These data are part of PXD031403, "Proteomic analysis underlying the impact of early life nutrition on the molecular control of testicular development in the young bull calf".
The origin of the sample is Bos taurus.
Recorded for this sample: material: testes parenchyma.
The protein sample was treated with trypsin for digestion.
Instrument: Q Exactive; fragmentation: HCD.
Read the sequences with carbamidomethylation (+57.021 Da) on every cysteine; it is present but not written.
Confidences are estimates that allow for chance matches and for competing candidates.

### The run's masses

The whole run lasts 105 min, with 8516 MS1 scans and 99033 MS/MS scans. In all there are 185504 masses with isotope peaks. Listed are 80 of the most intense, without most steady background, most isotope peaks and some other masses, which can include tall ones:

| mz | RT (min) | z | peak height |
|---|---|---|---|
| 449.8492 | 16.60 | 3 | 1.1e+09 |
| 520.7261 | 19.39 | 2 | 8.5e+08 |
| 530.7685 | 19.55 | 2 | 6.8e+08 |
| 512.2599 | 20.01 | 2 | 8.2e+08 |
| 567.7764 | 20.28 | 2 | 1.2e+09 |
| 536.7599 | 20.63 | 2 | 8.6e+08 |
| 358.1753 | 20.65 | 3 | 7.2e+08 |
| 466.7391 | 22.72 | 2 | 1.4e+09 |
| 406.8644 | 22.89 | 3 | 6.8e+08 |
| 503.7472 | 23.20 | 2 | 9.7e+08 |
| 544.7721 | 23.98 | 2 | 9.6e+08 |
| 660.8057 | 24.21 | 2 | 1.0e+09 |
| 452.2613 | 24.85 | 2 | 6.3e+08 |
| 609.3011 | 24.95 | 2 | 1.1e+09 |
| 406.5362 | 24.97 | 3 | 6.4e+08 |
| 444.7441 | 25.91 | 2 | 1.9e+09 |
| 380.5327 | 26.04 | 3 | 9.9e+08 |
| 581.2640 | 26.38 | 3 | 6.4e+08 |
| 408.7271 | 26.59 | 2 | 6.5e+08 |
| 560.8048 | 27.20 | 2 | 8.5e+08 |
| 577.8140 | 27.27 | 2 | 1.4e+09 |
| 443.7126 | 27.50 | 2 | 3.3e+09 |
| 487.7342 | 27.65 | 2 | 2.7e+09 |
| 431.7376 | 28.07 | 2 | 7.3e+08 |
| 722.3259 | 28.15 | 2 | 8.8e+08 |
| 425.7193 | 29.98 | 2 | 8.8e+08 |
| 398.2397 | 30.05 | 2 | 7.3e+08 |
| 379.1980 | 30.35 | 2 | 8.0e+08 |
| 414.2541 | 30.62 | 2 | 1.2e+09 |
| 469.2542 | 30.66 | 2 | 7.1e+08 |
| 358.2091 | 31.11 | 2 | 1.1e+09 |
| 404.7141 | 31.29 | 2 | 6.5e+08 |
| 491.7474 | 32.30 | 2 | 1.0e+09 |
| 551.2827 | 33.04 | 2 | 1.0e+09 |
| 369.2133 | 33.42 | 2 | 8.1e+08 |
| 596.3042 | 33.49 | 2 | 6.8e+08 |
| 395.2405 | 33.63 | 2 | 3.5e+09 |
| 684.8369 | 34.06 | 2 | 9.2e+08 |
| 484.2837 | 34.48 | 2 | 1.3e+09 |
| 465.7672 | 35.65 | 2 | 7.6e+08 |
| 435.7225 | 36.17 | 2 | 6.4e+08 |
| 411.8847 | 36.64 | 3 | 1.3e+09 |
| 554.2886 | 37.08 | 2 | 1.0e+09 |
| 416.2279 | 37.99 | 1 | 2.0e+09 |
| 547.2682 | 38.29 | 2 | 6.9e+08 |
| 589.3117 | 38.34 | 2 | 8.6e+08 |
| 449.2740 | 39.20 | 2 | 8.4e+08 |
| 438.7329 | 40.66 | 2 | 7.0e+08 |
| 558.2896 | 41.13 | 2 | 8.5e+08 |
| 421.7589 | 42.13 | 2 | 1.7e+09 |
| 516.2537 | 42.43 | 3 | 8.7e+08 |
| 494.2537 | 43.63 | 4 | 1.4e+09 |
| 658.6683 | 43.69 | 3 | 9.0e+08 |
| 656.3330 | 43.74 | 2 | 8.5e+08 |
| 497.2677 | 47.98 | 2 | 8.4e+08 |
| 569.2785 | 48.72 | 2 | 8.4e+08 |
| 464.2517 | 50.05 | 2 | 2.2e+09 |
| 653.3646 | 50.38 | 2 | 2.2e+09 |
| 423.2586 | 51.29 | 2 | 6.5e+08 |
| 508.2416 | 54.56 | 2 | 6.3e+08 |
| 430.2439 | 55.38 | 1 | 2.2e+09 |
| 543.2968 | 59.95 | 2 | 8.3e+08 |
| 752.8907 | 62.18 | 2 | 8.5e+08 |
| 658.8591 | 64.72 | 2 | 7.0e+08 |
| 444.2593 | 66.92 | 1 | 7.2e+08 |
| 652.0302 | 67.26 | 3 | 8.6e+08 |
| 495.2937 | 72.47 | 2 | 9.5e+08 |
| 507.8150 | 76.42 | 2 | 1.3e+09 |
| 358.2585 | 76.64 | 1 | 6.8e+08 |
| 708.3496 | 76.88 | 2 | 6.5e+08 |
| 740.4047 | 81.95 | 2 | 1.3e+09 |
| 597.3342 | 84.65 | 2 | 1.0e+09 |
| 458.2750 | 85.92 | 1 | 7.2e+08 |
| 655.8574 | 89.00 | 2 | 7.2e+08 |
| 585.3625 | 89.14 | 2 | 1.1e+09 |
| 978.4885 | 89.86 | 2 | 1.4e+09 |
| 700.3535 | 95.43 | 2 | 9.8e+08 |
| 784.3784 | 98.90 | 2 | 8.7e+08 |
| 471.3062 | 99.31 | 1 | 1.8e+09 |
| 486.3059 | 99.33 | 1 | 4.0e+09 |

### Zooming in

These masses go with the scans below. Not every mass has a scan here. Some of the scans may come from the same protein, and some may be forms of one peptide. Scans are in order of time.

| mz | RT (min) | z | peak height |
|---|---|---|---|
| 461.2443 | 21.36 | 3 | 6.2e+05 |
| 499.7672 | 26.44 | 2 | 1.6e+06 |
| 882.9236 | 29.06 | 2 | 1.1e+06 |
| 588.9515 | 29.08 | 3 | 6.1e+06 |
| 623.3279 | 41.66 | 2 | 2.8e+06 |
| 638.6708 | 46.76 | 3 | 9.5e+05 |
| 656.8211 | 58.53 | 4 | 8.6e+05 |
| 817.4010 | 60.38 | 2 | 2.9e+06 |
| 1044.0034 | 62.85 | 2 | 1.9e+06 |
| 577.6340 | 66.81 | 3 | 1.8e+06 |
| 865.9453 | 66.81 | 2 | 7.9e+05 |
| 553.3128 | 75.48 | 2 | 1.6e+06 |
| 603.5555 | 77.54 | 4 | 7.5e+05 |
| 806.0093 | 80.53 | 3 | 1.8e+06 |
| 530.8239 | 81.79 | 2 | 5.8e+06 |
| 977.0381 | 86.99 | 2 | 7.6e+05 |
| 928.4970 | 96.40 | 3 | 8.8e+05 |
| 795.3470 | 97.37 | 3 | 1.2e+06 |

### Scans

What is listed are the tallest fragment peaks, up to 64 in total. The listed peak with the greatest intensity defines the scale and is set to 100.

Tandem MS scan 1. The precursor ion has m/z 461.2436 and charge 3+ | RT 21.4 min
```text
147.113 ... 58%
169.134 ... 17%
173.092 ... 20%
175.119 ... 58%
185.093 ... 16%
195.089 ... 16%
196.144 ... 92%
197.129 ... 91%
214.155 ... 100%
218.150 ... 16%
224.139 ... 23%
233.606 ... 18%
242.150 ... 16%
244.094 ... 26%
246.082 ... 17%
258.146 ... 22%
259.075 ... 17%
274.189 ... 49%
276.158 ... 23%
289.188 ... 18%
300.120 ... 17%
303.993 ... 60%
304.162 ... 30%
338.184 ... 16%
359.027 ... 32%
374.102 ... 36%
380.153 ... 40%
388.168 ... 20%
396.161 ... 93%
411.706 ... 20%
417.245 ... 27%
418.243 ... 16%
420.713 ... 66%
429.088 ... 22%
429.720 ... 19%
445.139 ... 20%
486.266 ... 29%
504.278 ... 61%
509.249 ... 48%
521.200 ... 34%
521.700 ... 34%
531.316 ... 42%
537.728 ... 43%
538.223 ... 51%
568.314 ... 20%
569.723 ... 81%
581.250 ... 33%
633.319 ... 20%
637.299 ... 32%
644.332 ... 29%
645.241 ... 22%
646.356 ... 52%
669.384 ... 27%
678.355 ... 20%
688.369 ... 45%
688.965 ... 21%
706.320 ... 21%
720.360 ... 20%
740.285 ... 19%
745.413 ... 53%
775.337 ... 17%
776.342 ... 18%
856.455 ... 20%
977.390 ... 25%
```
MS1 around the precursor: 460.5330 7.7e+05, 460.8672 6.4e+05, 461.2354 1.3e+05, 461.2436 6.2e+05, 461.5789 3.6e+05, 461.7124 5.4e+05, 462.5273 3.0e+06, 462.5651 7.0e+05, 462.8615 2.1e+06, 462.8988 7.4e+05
Annotation:
147.113,y1+
195.089,b2+
396.161,b4+
509.249,b5+
531.316,y4+
637.299,b6+
646.356,y5+
745.413,y6+
856.455,y7-NH3+
Peptide: HGSNIQVDEVRK
Match probability: 99%
Other candidates: none in contention

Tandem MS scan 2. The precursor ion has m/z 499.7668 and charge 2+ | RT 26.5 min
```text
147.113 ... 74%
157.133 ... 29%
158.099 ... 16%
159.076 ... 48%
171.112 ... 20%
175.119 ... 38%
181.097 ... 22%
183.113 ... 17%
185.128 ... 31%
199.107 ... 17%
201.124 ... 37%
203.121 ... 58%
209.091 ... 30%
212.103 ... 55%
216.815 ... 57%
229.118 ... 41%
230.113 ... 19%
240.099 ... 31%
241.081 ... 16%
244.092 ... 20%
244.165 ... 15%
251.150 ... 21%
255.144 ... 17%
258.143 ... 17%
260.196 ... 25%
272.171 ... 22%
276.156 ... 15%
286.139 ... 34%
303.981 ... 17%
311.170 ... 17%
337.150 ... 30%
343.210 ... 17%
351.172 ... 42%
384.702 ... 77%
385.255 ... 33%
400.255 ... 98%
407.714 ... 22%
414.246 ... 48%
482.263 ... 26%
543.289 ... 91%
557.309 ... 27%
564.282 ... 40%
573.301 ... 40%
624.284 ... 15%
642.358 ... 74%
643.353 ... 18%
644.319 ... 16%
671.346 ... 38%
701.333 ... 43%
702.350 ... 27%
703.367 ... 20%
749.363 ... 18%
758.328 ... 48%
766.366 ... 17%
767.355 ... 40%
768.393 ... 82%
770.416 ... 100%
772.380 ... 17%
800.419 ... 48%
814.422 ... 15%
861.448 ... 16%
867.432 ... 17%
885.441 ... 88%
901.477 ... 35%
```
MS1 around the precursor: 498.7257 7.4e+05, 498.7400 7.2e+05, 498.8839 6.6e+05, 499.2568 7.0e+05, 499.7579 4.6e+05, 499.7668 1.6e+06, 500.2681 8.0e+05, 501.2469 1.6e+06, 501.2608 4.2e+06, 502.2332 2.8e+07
Annotation:
175.119,y1+
201.124,a2+
229.118,b2+
244.092,internal DGA
255.144,y2-NH3+
258.143,a3+
272.171,y2+
286.139,b3+
343.210,y3+
414.246,y4+
543.289,y5+
642.358,y6+
770.416,y8+
867.432,y9-H2O+
885.441,y9+
Peptide: IDGAVEAAPR
Match probability: 99%
Other candidates: none in contention

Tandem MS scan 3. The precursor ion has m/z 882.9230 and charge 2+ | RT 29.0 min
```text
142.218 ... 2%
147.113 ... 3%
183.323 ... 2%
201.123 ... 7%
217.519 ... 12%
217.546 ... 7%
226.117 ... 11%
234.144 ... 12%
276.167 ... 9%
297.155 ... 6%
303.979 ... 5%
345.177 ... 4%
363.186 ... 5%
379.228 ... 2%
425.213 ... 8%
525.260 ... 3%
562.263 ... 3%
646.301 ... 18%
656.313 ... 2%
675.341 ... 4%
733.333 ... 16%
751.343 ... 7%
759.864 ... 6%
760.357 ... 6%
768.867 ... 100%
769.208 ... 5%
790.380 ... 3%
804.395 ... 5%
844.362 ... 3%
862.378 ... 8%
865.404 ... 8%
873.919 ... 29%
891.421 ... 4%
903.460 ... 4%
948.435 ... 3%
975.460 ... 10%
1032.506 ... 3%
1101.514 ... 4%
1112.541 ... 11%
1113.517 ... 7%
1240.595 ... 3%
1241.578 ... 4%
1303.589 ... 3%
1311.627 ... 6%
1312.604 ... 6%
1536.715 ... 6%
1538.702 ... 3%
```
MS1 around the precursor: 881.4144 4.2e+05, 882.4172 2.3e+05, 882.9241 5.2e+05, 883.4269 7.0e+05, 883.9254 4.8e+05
Annotation:
147.113,y1+
201.123,a2+
226.117,internal PQ
234.144,y2+
297.155,internal PQA
345.177,y3-H2O+
363.186,y3+
425.213,internal PQAQ
525.260,b5+
646.301,y6+
656.313,y12++
733.333,y7+
759.864,y14-H2O++
760.357,y14-NH3++
768.867,y14++
790.380,b7+
844.362,y8-H2O+
862.378,y8+
873.919,parent-H2O++
903.460,b8+
975.460,y9+
1032.506,b9+
1101.514,b10-H2O+
1240.595,y11+
1311.627,y12+
1536.715,y14+
Peptide: EVPQAQHLESPGEESK
Match probability: 99%
Other candidates: none in contention

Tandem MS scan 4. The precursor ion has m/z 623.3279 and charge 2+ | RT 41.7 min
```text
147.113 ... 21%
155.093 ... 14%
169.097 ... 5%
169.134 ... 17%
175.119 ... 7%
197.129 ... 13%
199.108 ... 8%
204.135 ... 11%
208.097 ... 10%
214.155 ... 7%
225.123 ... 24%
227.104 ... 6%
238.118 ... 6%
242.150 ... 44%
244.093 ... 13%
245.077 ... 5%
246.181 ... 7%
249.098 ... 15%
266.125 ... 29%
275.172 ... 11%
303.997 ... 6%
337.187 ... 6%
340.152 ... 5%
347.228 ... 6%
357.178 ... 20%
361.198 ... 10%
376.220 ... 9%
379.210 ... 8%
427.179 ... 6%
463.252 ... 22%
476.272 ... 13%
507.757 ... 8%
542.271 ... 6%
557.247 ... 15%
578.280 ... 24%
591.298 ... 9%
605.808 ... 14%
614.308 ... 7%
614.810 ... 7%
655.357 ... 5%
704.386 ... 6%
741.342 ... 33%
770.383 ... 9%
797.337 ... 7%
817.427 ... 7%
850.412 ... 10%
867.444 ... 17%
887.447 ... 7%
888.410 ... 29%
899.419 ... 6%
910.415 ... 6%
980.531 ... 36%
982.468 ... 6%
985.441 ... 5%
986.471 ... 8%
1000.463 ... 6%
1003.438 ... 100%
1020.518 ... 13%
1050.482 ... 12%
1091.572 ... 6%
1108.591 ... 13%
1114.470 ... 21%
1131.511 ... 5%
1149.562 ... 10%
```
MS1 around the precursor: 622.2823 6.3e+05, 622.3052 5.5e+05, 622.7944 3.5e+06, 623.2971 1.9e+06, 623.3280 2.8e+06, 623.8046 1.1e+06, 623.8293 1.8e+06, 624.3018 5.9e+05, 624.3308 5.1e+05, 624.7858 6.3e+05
Annotation:
147.113,y1+
246.181,y2+
249.098,b2-NH3+
266.125,b2+
347.228,y3+
361.198,b3-H2O+
379.210,b3+
476.272,y4+
542.271,b4+
591.298,y5+
614.810,parent-NH3++
655.357,b5+
704.386,y6+
770.383,b6+
850.412,y7-NH3+
867.444,y7+
899.419,b7+
980.531,y8+
982.468,b8-H2O+
1091.572,y9-NH3+
1108.591,y9+
Peptide: HQLYIDETVK
Match probability: 99%
Other candidates: none in contention
Further peaks fit a co-eluting peptide: LQDFYDSTAGK (2+, m/z 622.79): y2+ 204.135, b2+ 242.150, y3+ 275.172, b3+ 357.178, y4+ 376.220, y5+ 463.252, y6+ 578.280, y7+ 741.342, y8+ 888.410, y9+ 1003.438

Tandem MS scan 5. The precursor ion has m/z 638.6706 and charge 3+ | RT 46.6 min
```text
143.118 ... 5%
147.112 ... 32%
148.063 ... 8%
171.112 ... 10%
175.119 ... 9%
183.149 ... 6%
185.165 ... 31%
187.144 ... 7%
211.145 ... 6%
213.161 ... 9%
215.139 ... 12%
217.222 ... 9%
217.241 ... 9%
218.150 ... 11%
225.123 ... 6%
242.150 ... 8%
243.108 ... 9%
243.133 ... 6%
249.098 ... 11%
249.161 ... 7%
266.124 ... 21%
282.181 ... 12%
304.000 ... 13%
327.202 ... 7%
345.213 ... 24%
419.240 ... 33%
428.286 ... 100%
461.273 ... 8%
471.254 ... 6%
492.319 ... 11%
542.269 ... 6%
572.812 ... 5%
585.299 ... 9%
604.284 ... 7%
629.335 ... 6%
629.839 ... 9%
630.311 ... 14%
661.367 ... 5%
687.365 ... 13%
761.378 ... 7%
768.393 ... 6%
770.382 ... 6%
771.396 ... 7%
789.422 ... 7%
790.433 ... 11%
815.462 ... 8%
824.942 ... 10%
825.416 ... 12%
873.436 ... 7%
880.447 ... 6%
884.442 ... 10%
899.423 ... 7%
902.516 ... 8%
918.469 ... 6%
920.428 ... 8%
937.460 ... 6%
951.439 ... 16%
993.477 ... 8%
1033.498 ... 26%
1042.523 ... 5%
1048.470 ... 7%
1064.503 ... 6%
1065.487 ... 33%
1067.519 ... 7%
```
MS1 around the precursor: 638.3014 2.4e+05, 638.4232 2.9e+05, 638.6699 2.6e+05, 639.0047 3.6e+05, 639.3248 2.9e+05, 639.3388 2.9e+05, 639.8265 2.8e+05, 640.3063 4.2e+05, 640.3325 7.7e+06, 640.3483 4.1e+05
Relative to scan 4, this peptide measures about 668.35 Da heavier. Recurring here: scan 4's b2+, b4+, b6+, b7+ and y1+.
Annotation:
147.112,y1+
249.098,b2-NH3+
266.124,b2+
327.202,y3-H2O+
345.213,y3+
471.254,internal KN[Deamidated]NI
542.269,b4+
572.812,y10++
687.365,y6+
768.393,y13++
770.382,b6+
815.462,y7+
824.942,y14++
825.416,b14-NH3++
884.442,b15++
899.423,b7+
Peptide: HQLYIDETVKN[Deamidated]NIPTK
Match probability: 60%
Other candidates: HQLYIDETVKNN[Deamidated]IPTK, 35%
The site of the modification is ambiguous.

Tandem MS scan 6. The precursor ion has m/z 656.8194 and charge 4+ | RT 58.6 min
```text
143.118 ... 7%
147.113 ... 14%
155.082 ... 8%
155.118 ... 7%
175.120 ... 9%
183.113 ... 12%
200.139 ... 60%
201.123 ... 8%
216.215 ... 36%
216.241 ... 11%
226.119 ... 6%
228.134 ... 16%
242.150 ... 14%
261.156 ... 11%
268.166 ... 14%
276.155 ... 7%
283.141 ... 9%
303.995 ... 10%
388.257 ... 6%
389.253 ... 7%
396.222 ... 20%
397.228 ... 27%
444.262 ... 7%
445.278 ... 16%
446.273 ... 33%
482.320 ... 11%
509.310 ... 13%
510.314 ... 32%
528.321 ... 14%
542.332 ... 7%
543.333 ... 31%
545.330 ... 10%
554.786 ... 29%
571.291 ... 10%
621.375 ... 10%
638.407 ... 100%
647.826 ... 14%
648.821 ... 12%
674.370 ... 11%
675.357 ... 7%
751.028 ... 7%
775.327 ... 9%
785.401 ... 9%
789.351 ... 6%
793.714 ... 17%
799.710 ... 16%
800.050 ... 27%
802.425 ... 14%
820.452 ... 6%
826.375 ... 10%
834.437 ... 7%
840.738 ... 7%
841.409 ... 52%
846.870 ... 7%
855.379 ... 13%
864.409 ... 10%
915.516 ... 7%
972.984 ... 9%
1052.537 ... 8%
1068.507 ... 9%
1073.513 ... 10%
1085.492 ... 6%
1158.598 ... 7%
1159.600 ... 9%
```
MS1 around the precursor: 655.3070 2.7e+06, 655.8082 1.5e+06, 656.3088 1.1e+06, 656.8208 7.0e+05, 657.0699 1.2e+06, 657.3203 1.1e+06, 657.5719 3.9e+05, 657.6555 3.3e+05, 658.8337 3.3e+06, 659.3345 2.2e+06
Annotation:
147.113,y1+
200.139,a2+
228.134,b2+
242.150,internal AVA
276.155,y2+
545.330,y5+
571.291,y10-NH3++
674.370,y6+
785.401,y7-NH3+
799.710,y22+++
800.050,y22+++ isotope
802.425,y7+
846.870,b16-NH3++
855.379,b16++
915.516,y8+
972.984,y18++
1158.598,y10+
1159.600,y10+ isotope
Peptide: NLEEGHSSAVAAHYNELQEVGLEK
Match probability: 90%
Other candidates: none in contention

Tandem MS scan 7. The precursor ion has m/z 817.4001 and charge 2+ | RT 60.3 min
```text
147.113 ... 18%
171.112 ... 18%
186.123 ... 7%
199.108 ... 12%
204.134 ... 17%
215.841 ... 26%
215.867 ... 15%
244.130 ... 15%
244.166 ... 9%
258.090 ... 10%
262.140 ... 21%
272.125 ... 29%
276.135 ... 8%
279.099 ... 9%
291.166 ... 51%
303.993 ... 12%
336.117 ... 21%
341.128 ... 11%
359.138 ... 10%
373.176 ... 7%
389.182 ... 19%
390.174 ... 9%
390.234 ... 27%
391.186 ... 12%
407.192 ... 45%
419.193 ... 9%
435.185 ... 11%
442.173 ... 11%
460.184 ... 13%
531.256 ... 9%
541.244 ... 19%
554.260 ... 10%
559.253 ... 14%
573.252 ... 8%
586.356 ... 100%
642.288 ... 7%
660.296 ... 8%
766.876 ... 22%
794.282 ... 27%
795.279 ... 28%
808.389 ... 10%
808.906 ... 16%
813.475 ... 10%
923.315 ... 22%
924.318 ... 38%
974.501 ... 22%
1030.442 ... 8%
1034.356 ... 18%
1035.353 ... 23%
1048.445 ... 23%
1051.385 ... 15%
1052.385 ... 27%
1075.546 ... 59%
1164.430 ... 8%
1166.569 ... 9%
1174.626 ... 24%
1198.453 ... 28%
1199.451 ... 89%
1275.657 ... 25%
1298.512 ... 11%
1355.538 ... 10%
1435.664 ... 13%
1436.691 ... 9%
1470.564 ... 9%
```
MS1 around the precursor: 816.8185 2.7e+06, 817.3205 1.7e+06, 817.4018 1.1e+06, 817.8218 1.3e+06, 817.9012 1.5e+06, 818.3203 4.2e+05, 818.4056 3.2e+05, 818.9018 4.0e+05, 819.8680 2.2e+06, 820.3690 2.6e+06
Annotation:
147.113,y1+
171.112,a2+
186.123,y2-H2O+
199.108,b2+
204.134,y2+
244.130,internal VSG
258.090,internal PC
291.166,y3+
341.128,b3-H2O+
359.138,b3+
390.234,y4+
442.173,b4-H2O+
460.184,b4+
531.256,a5+
541.244,b5-H2O+
559.253,b5+
586.356,y6+
642.288,b6-H2O+
660.296,b6+
766.876,y14++
808.389,parent-H2O++
974.501,y9+
1030.442,b9-H2O+
1048.445,b9+
1075.546,y10+
1174.626,y11+
1275.657,y12+
Peptide: TPCTVTCN[Deamidated]IPVVSGK
Match probability: 95%
Other candidates: none in contention

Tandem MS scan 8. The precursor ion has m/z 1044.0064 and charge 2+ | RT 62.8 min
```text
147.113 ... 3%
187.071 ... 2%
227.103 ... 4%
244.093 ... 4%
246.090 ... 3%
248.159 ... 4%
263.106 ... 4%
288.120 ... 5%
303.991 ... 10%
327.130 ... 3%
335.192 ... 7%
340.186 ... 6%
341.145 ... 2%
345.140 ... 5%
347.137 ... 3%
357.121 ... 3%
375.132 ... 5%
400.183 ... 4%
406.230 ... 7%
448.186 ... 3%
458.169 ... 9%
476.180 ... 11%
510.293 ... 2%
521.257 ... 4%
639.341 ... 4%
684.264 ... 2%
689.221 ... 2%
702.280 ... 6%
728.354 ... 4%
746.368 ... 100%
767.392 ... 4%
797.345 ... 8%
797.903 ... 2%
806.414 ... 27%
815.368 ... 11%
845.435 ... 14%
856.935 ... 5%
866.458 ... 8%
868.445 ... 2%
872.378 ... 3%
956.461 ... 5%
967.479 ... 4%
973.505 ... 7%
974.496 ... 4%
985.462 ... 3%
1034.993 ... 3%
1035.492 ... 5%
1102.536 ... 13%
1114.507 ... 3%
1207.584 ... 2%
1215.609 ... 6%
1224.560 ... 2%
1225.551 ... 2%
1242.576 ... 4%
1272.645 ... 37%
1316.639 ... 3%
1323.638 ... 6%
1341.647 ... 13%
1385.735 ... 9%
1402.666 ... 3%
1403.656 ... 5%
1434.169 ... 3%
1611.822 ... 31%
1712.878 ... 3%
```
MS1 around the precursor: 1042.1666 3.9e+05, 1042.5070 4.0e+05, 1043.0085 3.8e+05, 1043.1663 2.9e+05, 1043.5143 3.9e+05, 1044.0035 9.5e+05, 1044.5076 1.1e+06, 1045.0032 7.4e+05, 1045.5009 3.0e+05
Annotation:
147.113,y1+
187.071,internal GE
227.103,internal PE
244.093,internal QD
246.090,b3+
248.159,y2+
288.120,internal GET
335.192,y3+
340.186,internal PEL
341.145,internal PQD
345.140,internal GGET
347.137,a4+
357.121,b4-H2O+
375.132,b4+
406.230,y4+
448.186,a5+
458.169,b5-H2O+
476.180,b5+
510.293,internal PELGL
521.257,y5+
684.264,b7-H2O+
702.280,b7+
728.354,y7-H2O+
746.368,y7+
797.345,b8-H2O+
797.903,y15-NH3++
806.414,y15++
815.368,b8+
845.435,y8+
856.935,y16++
872.378,b9+
956.461,y9-NH3+
973.505,y9+
985.462,b10+
1034.993,parent-H2O++
1035.492,parent-NH3++
1102.536,y10+
1114.507,b11+
1215.609,y11+
1224.560,b12-H2O+
1225.551,b12-NH3+
1242.576,b12+
1272.645,y12+
1323.638,b13-H2O+
1341.647,b13+
1385.735,y13+
1611.822,y15+
1712.878,y16+
Peptide: MGGETPELGLEQVPQDASTK
Match probability: 99%
Other candidates: none in contention

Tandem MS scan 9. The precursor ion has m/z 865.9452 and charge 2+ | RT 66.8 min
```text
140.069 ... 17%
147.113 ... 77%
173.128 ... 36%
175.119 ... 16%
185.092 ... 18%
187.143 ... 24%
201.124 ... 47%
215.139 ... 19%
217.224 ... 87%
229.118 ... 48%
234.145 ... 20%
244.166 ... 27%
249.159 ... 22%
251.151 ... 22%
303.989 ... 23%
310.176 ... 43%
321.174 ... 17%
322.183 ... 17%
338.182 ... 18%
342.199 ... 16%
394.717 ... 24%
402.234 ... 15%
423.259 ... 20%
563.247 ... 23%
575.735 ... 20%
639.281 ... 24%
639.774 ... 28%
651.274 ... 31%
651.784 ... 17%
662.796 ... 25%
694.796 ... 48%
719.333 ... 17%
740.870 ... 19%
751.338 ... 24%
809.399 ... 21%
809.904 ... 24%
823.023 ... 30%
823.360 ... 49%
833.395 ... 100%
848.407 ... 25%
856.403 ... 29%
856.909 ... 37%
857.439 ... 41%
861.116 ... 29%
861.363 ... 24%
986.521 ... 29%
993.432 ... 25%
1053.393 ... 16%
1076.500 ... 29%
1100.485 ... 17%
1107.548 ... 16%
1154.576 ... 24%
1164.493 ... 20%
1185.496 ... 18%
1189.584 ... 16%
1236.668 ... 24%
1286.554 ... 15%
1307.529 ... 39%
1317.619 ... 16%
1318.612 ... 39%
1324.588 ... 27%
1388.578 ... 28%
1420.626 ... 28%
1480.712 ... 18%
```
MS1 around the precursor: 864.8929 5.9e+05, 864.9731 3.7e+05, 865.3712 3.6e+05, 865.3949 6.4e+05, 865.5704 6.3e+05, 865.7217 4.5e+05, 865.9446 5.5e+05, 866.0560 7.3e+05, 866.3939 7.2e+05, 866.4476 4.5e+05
Annotation:
175.119,y1+
251.151,b2+
740.870,y13++
809.399,y14++
809.904,y14++ isotope
856.403,b7-H2O+
857.439,parent-NH3++
986.521,y9+
1236.668,y11+
1480.712,y13+
Peptide: LHEDHLEQVLEAAAR
Match probability: 90%
Other candidates: none in contention

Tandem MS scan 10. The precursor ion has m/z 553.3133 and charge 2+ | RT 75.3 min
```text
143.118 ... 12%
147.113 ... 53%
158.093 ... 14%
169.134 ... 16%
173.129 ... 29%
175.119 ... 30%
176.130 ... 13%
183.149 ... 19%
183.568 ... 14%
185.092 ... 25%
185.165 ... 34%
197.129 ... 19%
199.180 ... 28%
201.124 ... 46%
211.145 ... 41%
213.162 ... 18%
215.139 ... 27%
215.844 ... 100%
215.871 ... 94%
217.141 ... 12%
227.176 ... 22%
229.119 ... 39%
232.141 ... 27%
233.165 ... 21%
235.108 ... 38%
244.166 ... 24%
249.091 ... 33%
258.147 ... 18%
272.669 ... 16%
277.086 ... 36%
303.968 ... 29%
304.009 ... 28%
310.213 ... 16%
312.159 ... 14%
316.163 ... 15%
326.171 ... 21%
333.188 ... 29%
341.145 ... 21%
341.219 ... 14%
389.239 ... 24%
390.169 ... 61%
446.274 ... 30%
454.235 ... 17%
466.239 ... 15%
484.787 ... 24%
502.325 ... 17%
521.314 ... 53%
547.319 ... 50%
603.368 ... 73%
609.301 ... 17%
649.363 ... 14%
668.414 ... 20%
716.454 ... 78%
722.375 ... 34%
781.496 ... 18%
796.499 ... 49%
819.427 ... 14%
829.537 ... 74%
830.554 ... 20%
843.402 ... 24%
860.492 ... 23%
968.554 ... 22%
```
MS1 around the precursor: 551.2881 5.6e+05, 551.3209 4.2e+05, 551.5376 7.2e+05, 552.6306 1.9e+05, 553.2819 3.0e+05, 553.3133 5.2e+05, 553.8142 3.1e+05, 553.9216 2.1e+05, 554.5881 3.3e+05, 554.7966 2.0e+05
Annotation:
147.113,y1+
249.091,a2+
258.147,y2-H2O+
277.086,b2+
326.171,b3-CH4SO+
389.239,y3+
390.169,b3+
502.325,y4+
521.314,parent-CH4SO++
603.368,y5+
716.454,y6+
829.537,y7+
Peptide: M[Oxidation]ELITILEK
Match probability: 99%
Other candidates: none in contention

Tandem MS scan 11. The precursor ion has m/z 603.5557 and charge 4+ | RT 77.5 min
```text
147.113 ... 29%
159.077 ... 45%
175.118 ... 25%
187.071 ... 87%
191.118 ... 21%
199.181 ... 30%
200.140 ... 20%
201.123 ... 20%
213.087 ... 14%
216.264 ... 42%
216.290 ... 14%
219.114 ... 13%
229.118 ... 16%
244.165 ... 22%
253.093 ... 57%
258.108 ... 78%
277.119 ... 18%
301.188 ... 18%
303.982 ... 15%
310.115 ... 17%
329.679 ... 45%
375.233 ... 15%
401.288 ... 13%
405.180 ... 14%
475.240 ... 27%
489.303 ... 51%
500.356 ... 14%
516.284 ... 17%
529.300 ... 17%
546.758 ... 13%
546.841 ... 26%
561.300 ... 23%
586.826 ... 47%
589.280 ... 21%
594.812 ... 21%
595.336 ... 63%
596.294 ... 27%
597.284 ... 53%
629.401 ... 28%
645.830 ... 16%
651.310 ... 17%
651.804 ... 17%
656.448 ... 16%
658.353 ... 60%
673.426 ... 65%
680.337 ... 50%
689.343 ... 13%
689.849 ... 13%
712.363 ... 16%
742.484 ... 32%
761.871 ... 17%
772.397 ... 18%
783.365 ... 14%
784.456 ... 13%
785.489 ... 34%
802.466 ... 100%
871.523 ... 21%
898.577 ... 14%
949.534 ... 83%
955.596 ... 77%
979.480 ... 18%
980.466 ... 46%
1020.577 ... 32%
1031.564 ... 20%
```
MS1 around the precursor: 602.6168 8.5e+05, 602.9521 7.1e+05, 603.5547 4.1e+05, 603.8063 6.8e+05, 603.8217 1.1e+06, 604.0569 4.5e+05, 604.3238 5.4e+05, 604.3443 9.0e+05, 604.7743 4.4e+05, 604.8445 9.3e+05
Annotation:
175.118,y1+
329.679,y6++
375.233,y3+
546.758,b9++
561.300,y5+
596.294,b10++
645.830,b11++
658.353,y6+
680.337,b12-H2O++
689.343,b12++
689.849,b12++ isotope
761.871,b13-H2O++
772.397,y7+
Peptide: DSPLEHHLYVVSYVNPGEVTR
Match probability: 90%
Other candidates: none in contention
Further peaks fit a co-eluting peptide: DAAFEALGTALK (2+, m/z 603.82): y1+ 147.113, b2+ 187.071, b3+ 258.108, b4+ 405.180, y5+ 489.303, y7+ 673.426, y8+ 802.466, y9+ 949.534, y10+ 1020.577

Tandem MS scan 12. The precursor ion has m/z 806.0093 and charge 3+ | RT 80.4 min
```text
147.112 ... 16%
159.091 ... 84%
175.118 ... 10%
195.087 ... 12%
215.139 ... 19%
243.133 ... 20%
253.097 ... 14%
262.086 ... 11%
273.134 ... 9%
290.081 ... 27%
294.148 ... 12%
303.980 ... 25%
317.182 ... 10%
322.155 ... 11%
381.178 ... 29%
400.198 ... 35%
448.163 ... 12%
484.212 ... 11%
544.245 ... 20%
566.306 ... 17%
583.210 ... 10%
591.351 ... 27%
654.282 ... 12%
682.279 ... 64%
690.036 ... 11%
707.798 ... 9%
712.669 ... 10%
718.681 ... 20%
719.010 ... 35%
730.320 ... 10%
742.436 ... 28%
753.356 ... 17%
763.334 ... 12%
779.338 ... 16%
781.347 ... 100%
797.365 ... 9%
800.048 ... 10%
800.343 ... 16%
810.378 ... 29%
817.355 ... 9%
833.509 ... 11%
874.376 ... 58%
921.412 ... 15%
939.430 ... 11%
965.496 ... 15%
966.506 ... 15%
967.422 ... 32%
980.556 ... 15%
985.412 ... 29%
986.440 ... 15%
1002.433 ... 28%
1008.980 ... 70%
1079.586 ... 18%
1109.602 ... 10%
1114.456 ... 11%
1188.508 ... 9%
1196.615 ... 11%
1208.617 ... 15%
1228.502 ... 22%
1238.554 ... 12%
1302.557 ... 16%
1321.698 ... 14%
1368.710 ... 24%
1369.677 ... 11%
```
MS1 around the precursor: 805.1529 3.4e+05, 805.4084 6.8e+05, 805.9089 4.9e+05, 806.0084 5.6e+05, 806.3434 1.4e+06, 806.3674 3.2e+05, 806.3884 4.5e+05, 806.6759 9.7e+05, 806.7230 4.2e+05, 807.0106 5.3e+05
Annotation:
147.112,y1+
159.091,imm W
195.087,b2+
262.086,internal M[Oxidation]N
294.148,y2+
317.182,y3-CH4SO+
381.178,y3+
448.163,internal WM[Oxidation]N
484.212,b9++
544.245,y4+
583.210,b6+
654.282,a7+
682.279,b7+
707.798,b12++
730.320,y5+
753.356,a8+
763.334,b8-H2O+
781.347,b8+
800.343,b14++
810.378,y7-CH4SO+
817.355,y6+
874.376,y7+
939.430,a9+
967.422,b9+
985.412,y8-NH3+
1002.433,y8+
1114.456,b10+
1188.508,y9+
1228.502,b11+
1238.554,y10-CH4SO+
1302.557,y10+
Peptide: HGTDDGVVWM[Oxidation]NWQGSWYSM[Oxidation]K
Match probability: 99%
Other candidates: none in contention

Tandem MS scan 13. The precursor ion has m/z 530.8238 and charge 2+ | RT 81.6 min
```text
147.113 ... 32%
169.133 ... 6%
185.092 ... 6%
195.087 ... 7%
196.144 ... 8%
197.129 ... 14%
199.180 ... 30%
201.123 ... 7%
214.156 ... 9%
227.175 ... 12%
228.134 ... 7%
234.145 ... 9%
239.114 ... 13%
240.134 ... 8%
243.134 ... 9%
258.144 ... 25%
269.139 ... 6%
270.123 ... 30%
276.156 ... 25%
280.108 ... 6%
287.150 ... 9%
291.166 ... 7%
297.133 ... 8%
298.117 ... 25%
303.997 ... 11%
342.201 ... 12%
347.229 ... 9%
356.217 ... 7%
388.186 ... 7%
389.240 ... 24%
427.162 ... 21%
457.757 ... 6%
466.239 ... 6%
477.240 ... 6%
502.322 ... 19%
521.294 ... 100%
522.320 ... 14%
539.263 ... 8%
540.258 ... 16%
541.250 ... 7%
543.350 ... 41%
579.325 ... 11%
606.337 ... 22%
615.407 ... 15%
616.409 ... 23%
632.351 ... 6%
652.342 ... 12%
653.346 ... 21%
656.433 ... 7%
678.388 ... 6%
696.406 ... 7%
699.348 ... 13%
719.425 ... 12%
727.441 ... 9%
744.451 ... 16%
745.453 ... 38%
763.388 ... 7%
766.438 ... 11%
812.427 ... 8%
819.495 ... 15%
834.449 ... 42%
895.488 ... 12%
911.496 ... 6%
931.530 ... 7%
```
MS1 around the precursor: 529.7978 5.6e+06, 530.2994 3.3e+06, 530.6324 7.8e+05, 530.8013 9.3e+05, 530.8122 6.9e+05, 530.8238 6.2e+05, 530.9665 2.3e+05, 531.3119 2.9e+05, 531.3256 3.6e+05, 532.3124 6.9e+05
Annotation:
147.113,y1+
214.156,a2+
234.145,y2+
347.229,y3+
388.186,b3-NH3+
543.350,y5+
656.433,y6+
696.406,b6-H2O+
819.495,y7+
Peptide: QLYLPVLSK
Match probability: 99%
Other candidates: none in contention

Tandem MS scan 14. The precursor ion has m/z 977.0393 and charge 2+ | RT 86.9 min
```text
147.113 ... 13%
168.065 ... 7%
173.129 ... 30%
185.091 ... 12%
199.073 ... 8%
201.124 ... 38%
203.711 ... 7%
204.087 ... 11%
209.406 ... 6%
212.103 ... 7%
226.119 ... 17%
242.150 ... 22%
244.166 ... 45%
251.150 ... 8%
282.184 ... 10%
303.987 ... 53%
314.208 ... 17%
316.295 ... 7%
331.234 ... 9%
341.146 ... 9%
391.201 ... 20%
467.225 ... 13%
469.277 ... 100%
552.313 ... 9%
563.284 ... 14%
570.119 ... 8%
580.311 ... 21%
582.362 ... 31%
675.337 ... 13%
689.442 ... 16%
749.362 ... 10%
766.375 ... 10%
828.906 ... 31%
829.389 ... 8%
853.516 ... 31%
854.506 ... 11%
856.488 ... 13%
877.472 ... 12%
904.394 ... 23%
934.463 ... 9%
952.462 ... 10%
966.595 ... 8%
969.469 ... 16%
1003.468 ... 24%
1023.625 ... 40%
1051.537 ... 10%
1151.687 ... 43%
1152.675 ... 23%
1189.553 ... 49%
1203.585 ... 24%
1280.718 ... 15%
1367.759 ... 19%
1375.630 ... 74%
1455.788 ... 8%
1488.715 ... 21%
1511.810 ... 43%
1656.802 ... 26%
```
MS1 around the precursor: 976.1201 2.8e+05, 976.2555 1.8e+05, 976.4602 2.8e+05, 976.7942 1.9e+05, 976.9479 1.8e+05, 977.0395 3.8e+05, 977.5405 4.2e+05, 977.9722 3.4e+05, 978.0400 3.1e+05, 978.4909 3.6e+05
Annotation:
147.113,y1+
173.129,a2+
201.124,b2+
226.119,internal PQ
242.150,internal LQ
244.166,y2+
314.208,b3+
469.277,y4+
582.362,y5+
853.516,y8+
966.595,y9+
969.469,b11-H2O+
1023.625,y10+
1151.687,y12+
1280.718,y13+
1367.759,y14+
1511.810,y16+
Peptide: TVLQGSSEGAGLSALLPQPK
Match probability: 99%
Other candidates: none in contention
Further peaks fit a co-eluting peptide: SPNPALWWVNDQGDEVK (2+, m/z 977.97): b2+ 185.091, b5+ 467.225, b6+ 580.311, y9+ 1003.468, b9+ 1051.537, y10+ 1189.553, y11+ 1375.630, y12+ 1488.715, y14+ 1656.802

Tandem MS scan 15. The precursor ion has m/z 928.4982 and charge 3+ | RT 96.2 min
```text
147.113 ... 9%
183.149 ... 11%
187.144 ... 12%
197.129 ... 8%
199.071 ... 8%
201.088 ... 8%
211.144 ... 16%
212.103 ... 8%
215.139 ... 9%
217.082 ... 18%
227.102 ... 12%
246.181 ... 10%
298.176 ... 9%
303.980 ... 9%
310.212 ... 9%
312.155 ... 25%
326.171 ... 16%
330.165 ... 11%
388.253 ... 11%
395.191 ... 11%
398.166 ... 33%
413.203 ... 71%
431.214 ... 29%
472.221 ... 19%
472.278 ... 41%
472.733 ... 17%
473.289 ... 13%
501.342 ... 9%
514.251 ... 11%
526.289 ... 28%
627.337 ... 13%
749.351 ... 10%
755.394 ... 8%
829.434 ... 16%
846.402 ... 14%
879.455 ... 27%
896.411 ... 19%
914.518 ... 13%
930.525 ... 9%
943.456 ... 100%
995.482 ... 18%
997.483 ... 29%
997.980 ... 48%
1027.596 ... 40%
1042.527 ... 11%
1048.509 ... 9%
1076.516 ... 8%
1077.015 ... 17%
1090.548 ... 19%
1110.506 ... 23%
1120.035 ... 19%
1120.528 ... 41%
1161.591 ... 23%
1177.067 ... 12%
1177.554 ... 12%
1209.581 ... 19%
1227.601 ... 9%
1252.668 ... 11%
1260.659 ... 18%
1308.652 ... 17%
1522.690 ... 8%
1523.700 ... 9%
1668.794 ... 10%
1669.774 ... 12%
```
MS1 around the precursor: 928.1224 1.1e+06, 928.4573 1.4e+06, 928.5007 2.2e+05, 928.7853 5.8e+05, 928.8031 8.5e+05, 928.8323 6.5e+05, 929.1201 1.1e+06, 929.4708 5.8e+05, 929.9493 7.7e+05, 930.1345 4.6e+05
Annotation:
147.113,y1+
388.253,y3+
501.342,y4+
914.518,b10+
930.525,y8+
1027.596,b11+
1090.548,y9+
1161.591,y10+
1260.659,y11+
Peptide: AVQGPPPPAVLPNADVVACTQEALLQK
Match probability: 90%
Other candidates: none in contention
Further peaks fit a co-eluting peptide: DTLTISGTPEVTCVVVDVGHDDPEVK (3+, m/z 928.13): b2+ 217.082, y2+ 246.181, b3+ 330.165, b4+ 431.214, y4+ 472.278, y8+ 896.411, y9+ 995.482, y10+ 1110.506, y11+ 1209.581, y15+ 1668.794

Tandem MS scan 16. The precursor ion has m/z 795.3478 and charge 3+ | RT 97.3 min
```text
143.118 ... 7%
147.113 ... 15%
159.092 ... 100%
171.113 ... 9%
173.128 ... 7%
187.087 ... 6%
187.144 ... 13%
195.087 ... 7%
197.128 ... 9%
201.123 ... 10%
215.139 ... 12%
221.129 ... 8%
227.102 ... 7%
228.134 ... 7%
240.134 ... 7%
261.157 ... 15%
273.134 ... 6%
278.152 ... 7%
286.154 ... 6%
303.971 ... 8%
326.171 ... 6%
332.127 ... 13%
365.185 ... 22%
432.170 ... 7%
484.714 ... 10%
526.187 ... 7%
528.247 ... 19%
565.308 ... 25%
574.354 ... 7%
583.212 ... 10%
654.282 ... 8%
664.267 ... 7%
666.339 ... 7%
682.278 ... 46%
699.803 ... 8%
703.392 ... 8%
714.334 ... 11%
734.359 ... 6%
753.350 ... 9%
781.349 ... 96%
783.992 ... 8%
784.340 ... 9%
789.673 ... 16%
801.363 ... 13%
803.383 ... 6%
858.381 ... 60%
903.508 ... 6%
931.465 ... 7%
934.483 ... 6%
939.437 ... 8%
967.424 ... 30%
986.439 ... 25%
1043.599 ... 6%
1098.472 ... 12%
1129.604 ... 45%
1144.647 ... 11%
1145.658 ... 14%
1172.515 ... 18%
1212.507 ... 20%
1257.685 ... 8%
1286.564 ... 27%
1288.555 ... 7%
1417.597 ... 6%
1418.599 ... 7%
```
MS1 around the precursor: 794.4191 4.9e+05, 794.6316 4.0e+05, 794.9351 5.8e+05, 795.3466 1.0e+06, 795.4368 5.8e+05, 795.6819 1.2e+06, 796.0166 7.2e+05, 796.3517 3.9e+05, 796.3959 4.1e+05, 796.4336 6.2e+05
Compared with scan 12, the neutral mass is about 31.98 Da lighter. Recurring here: that scan's b2+, b6+, b7+, b8+, b9+ and y1+.
Annotation:
147.113,y1+
159.092,imm W
195.087,b2+
278.152,y2+
286.154,internal VW
365.185,y3+
432.170,internal WMN
484.714,y8-H2O++
526.187,b5+
528.247,y4+
583.212,b6+
654.282,a7+
664.267,b7-H2O+
682.278,b7+
699.803,b12++
714.334,y5+
753.350,a8+
781.349,b8+
784.340,y6-NH3+
789.673,parent-NH3+++
801.363,y6+
858.381,y7+
939.437,a9+
967.424,b9+
986.439,y8+
1098.472,b10+
1172.515,y9+
1212.507,b11+
1286.564,y10+
1417.597,y11+
1418.599,y11+ isotope
Peptide: HGTDDGVVWMNWQGSWYSMK
Match probability: 99%
Other candidates: none in contention

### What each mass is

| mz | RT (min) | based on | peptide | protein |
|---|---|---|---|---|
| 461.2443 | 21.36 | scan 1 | HGSNIQVDEVRK | DPP8 |
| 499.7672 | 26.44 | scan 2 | IDGAVEAAPR | RPUSD2 |
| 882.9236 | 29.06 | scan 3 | EVPQAQHLESPGEESK | MRPS23 |
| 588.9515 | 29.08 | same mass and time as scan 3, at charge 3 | EVPQAQHLESPGEESK | MRPS23 |
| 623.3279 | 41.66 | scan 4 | HQLYIDETVK | FGB |
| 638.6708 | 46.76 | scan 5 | HQLYIDETVKN[Deamidated]NIPTK (site uncertain) | FGB |
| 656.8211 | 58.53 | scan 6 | NLEEGHSSAVAAHYNELQEVGLEK | RNMT |
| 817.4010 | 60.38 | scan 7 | TPCTVTCN[Deamidated]IPVVSGK | FGB |
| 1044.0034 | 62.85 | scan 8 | MGGETPELGLEQVPQDASTK | BAX |
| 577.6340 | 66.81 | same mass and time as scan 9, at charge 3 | LHEDHLEQVLEAAAR | EXOSC4 |
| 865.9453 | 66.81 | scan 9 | LHEDHLEQVLEAAAR | EXOSC4 |
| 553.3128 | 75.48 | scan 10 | M[Oxidation]ELITILEK | KPNB1 |
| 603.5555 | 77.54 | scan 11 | DSPLEHHLYVVSYVNPGEVTR | DPP8 |
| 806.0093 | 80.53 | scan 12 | HGTDDGVVWM[Oxidation]NWQGSWYSM[Oxidation]K | FGB |
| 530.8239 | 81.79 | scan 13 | QLYLPVLSK | XPO1 |
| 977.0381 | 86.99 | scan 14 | TVLQGSSEGAGLSALLPQPK | PRCC |
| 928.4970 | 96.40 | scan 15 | AVQGPPPPAVLPNADVVACTQEALLQK | ZNRD2 |
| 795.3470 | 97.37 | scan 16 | HGTDDGVVWMNWQGSWYSMK | FGB |

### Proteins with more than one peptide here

- Scans 1 and 11: 2 peptides of dipeptidyl-peptidase IV (DPP8, F1N1L4). These scans cover residues 525-536 and 545-565 of its 898 residues.
- Scans 4, 5, 7, 12 and 16: 4 peptides of Fibrinogen beta chain (FGB, P02676). These scans cover residues 156-171, 202-216 and 436-455 of its 468 residues.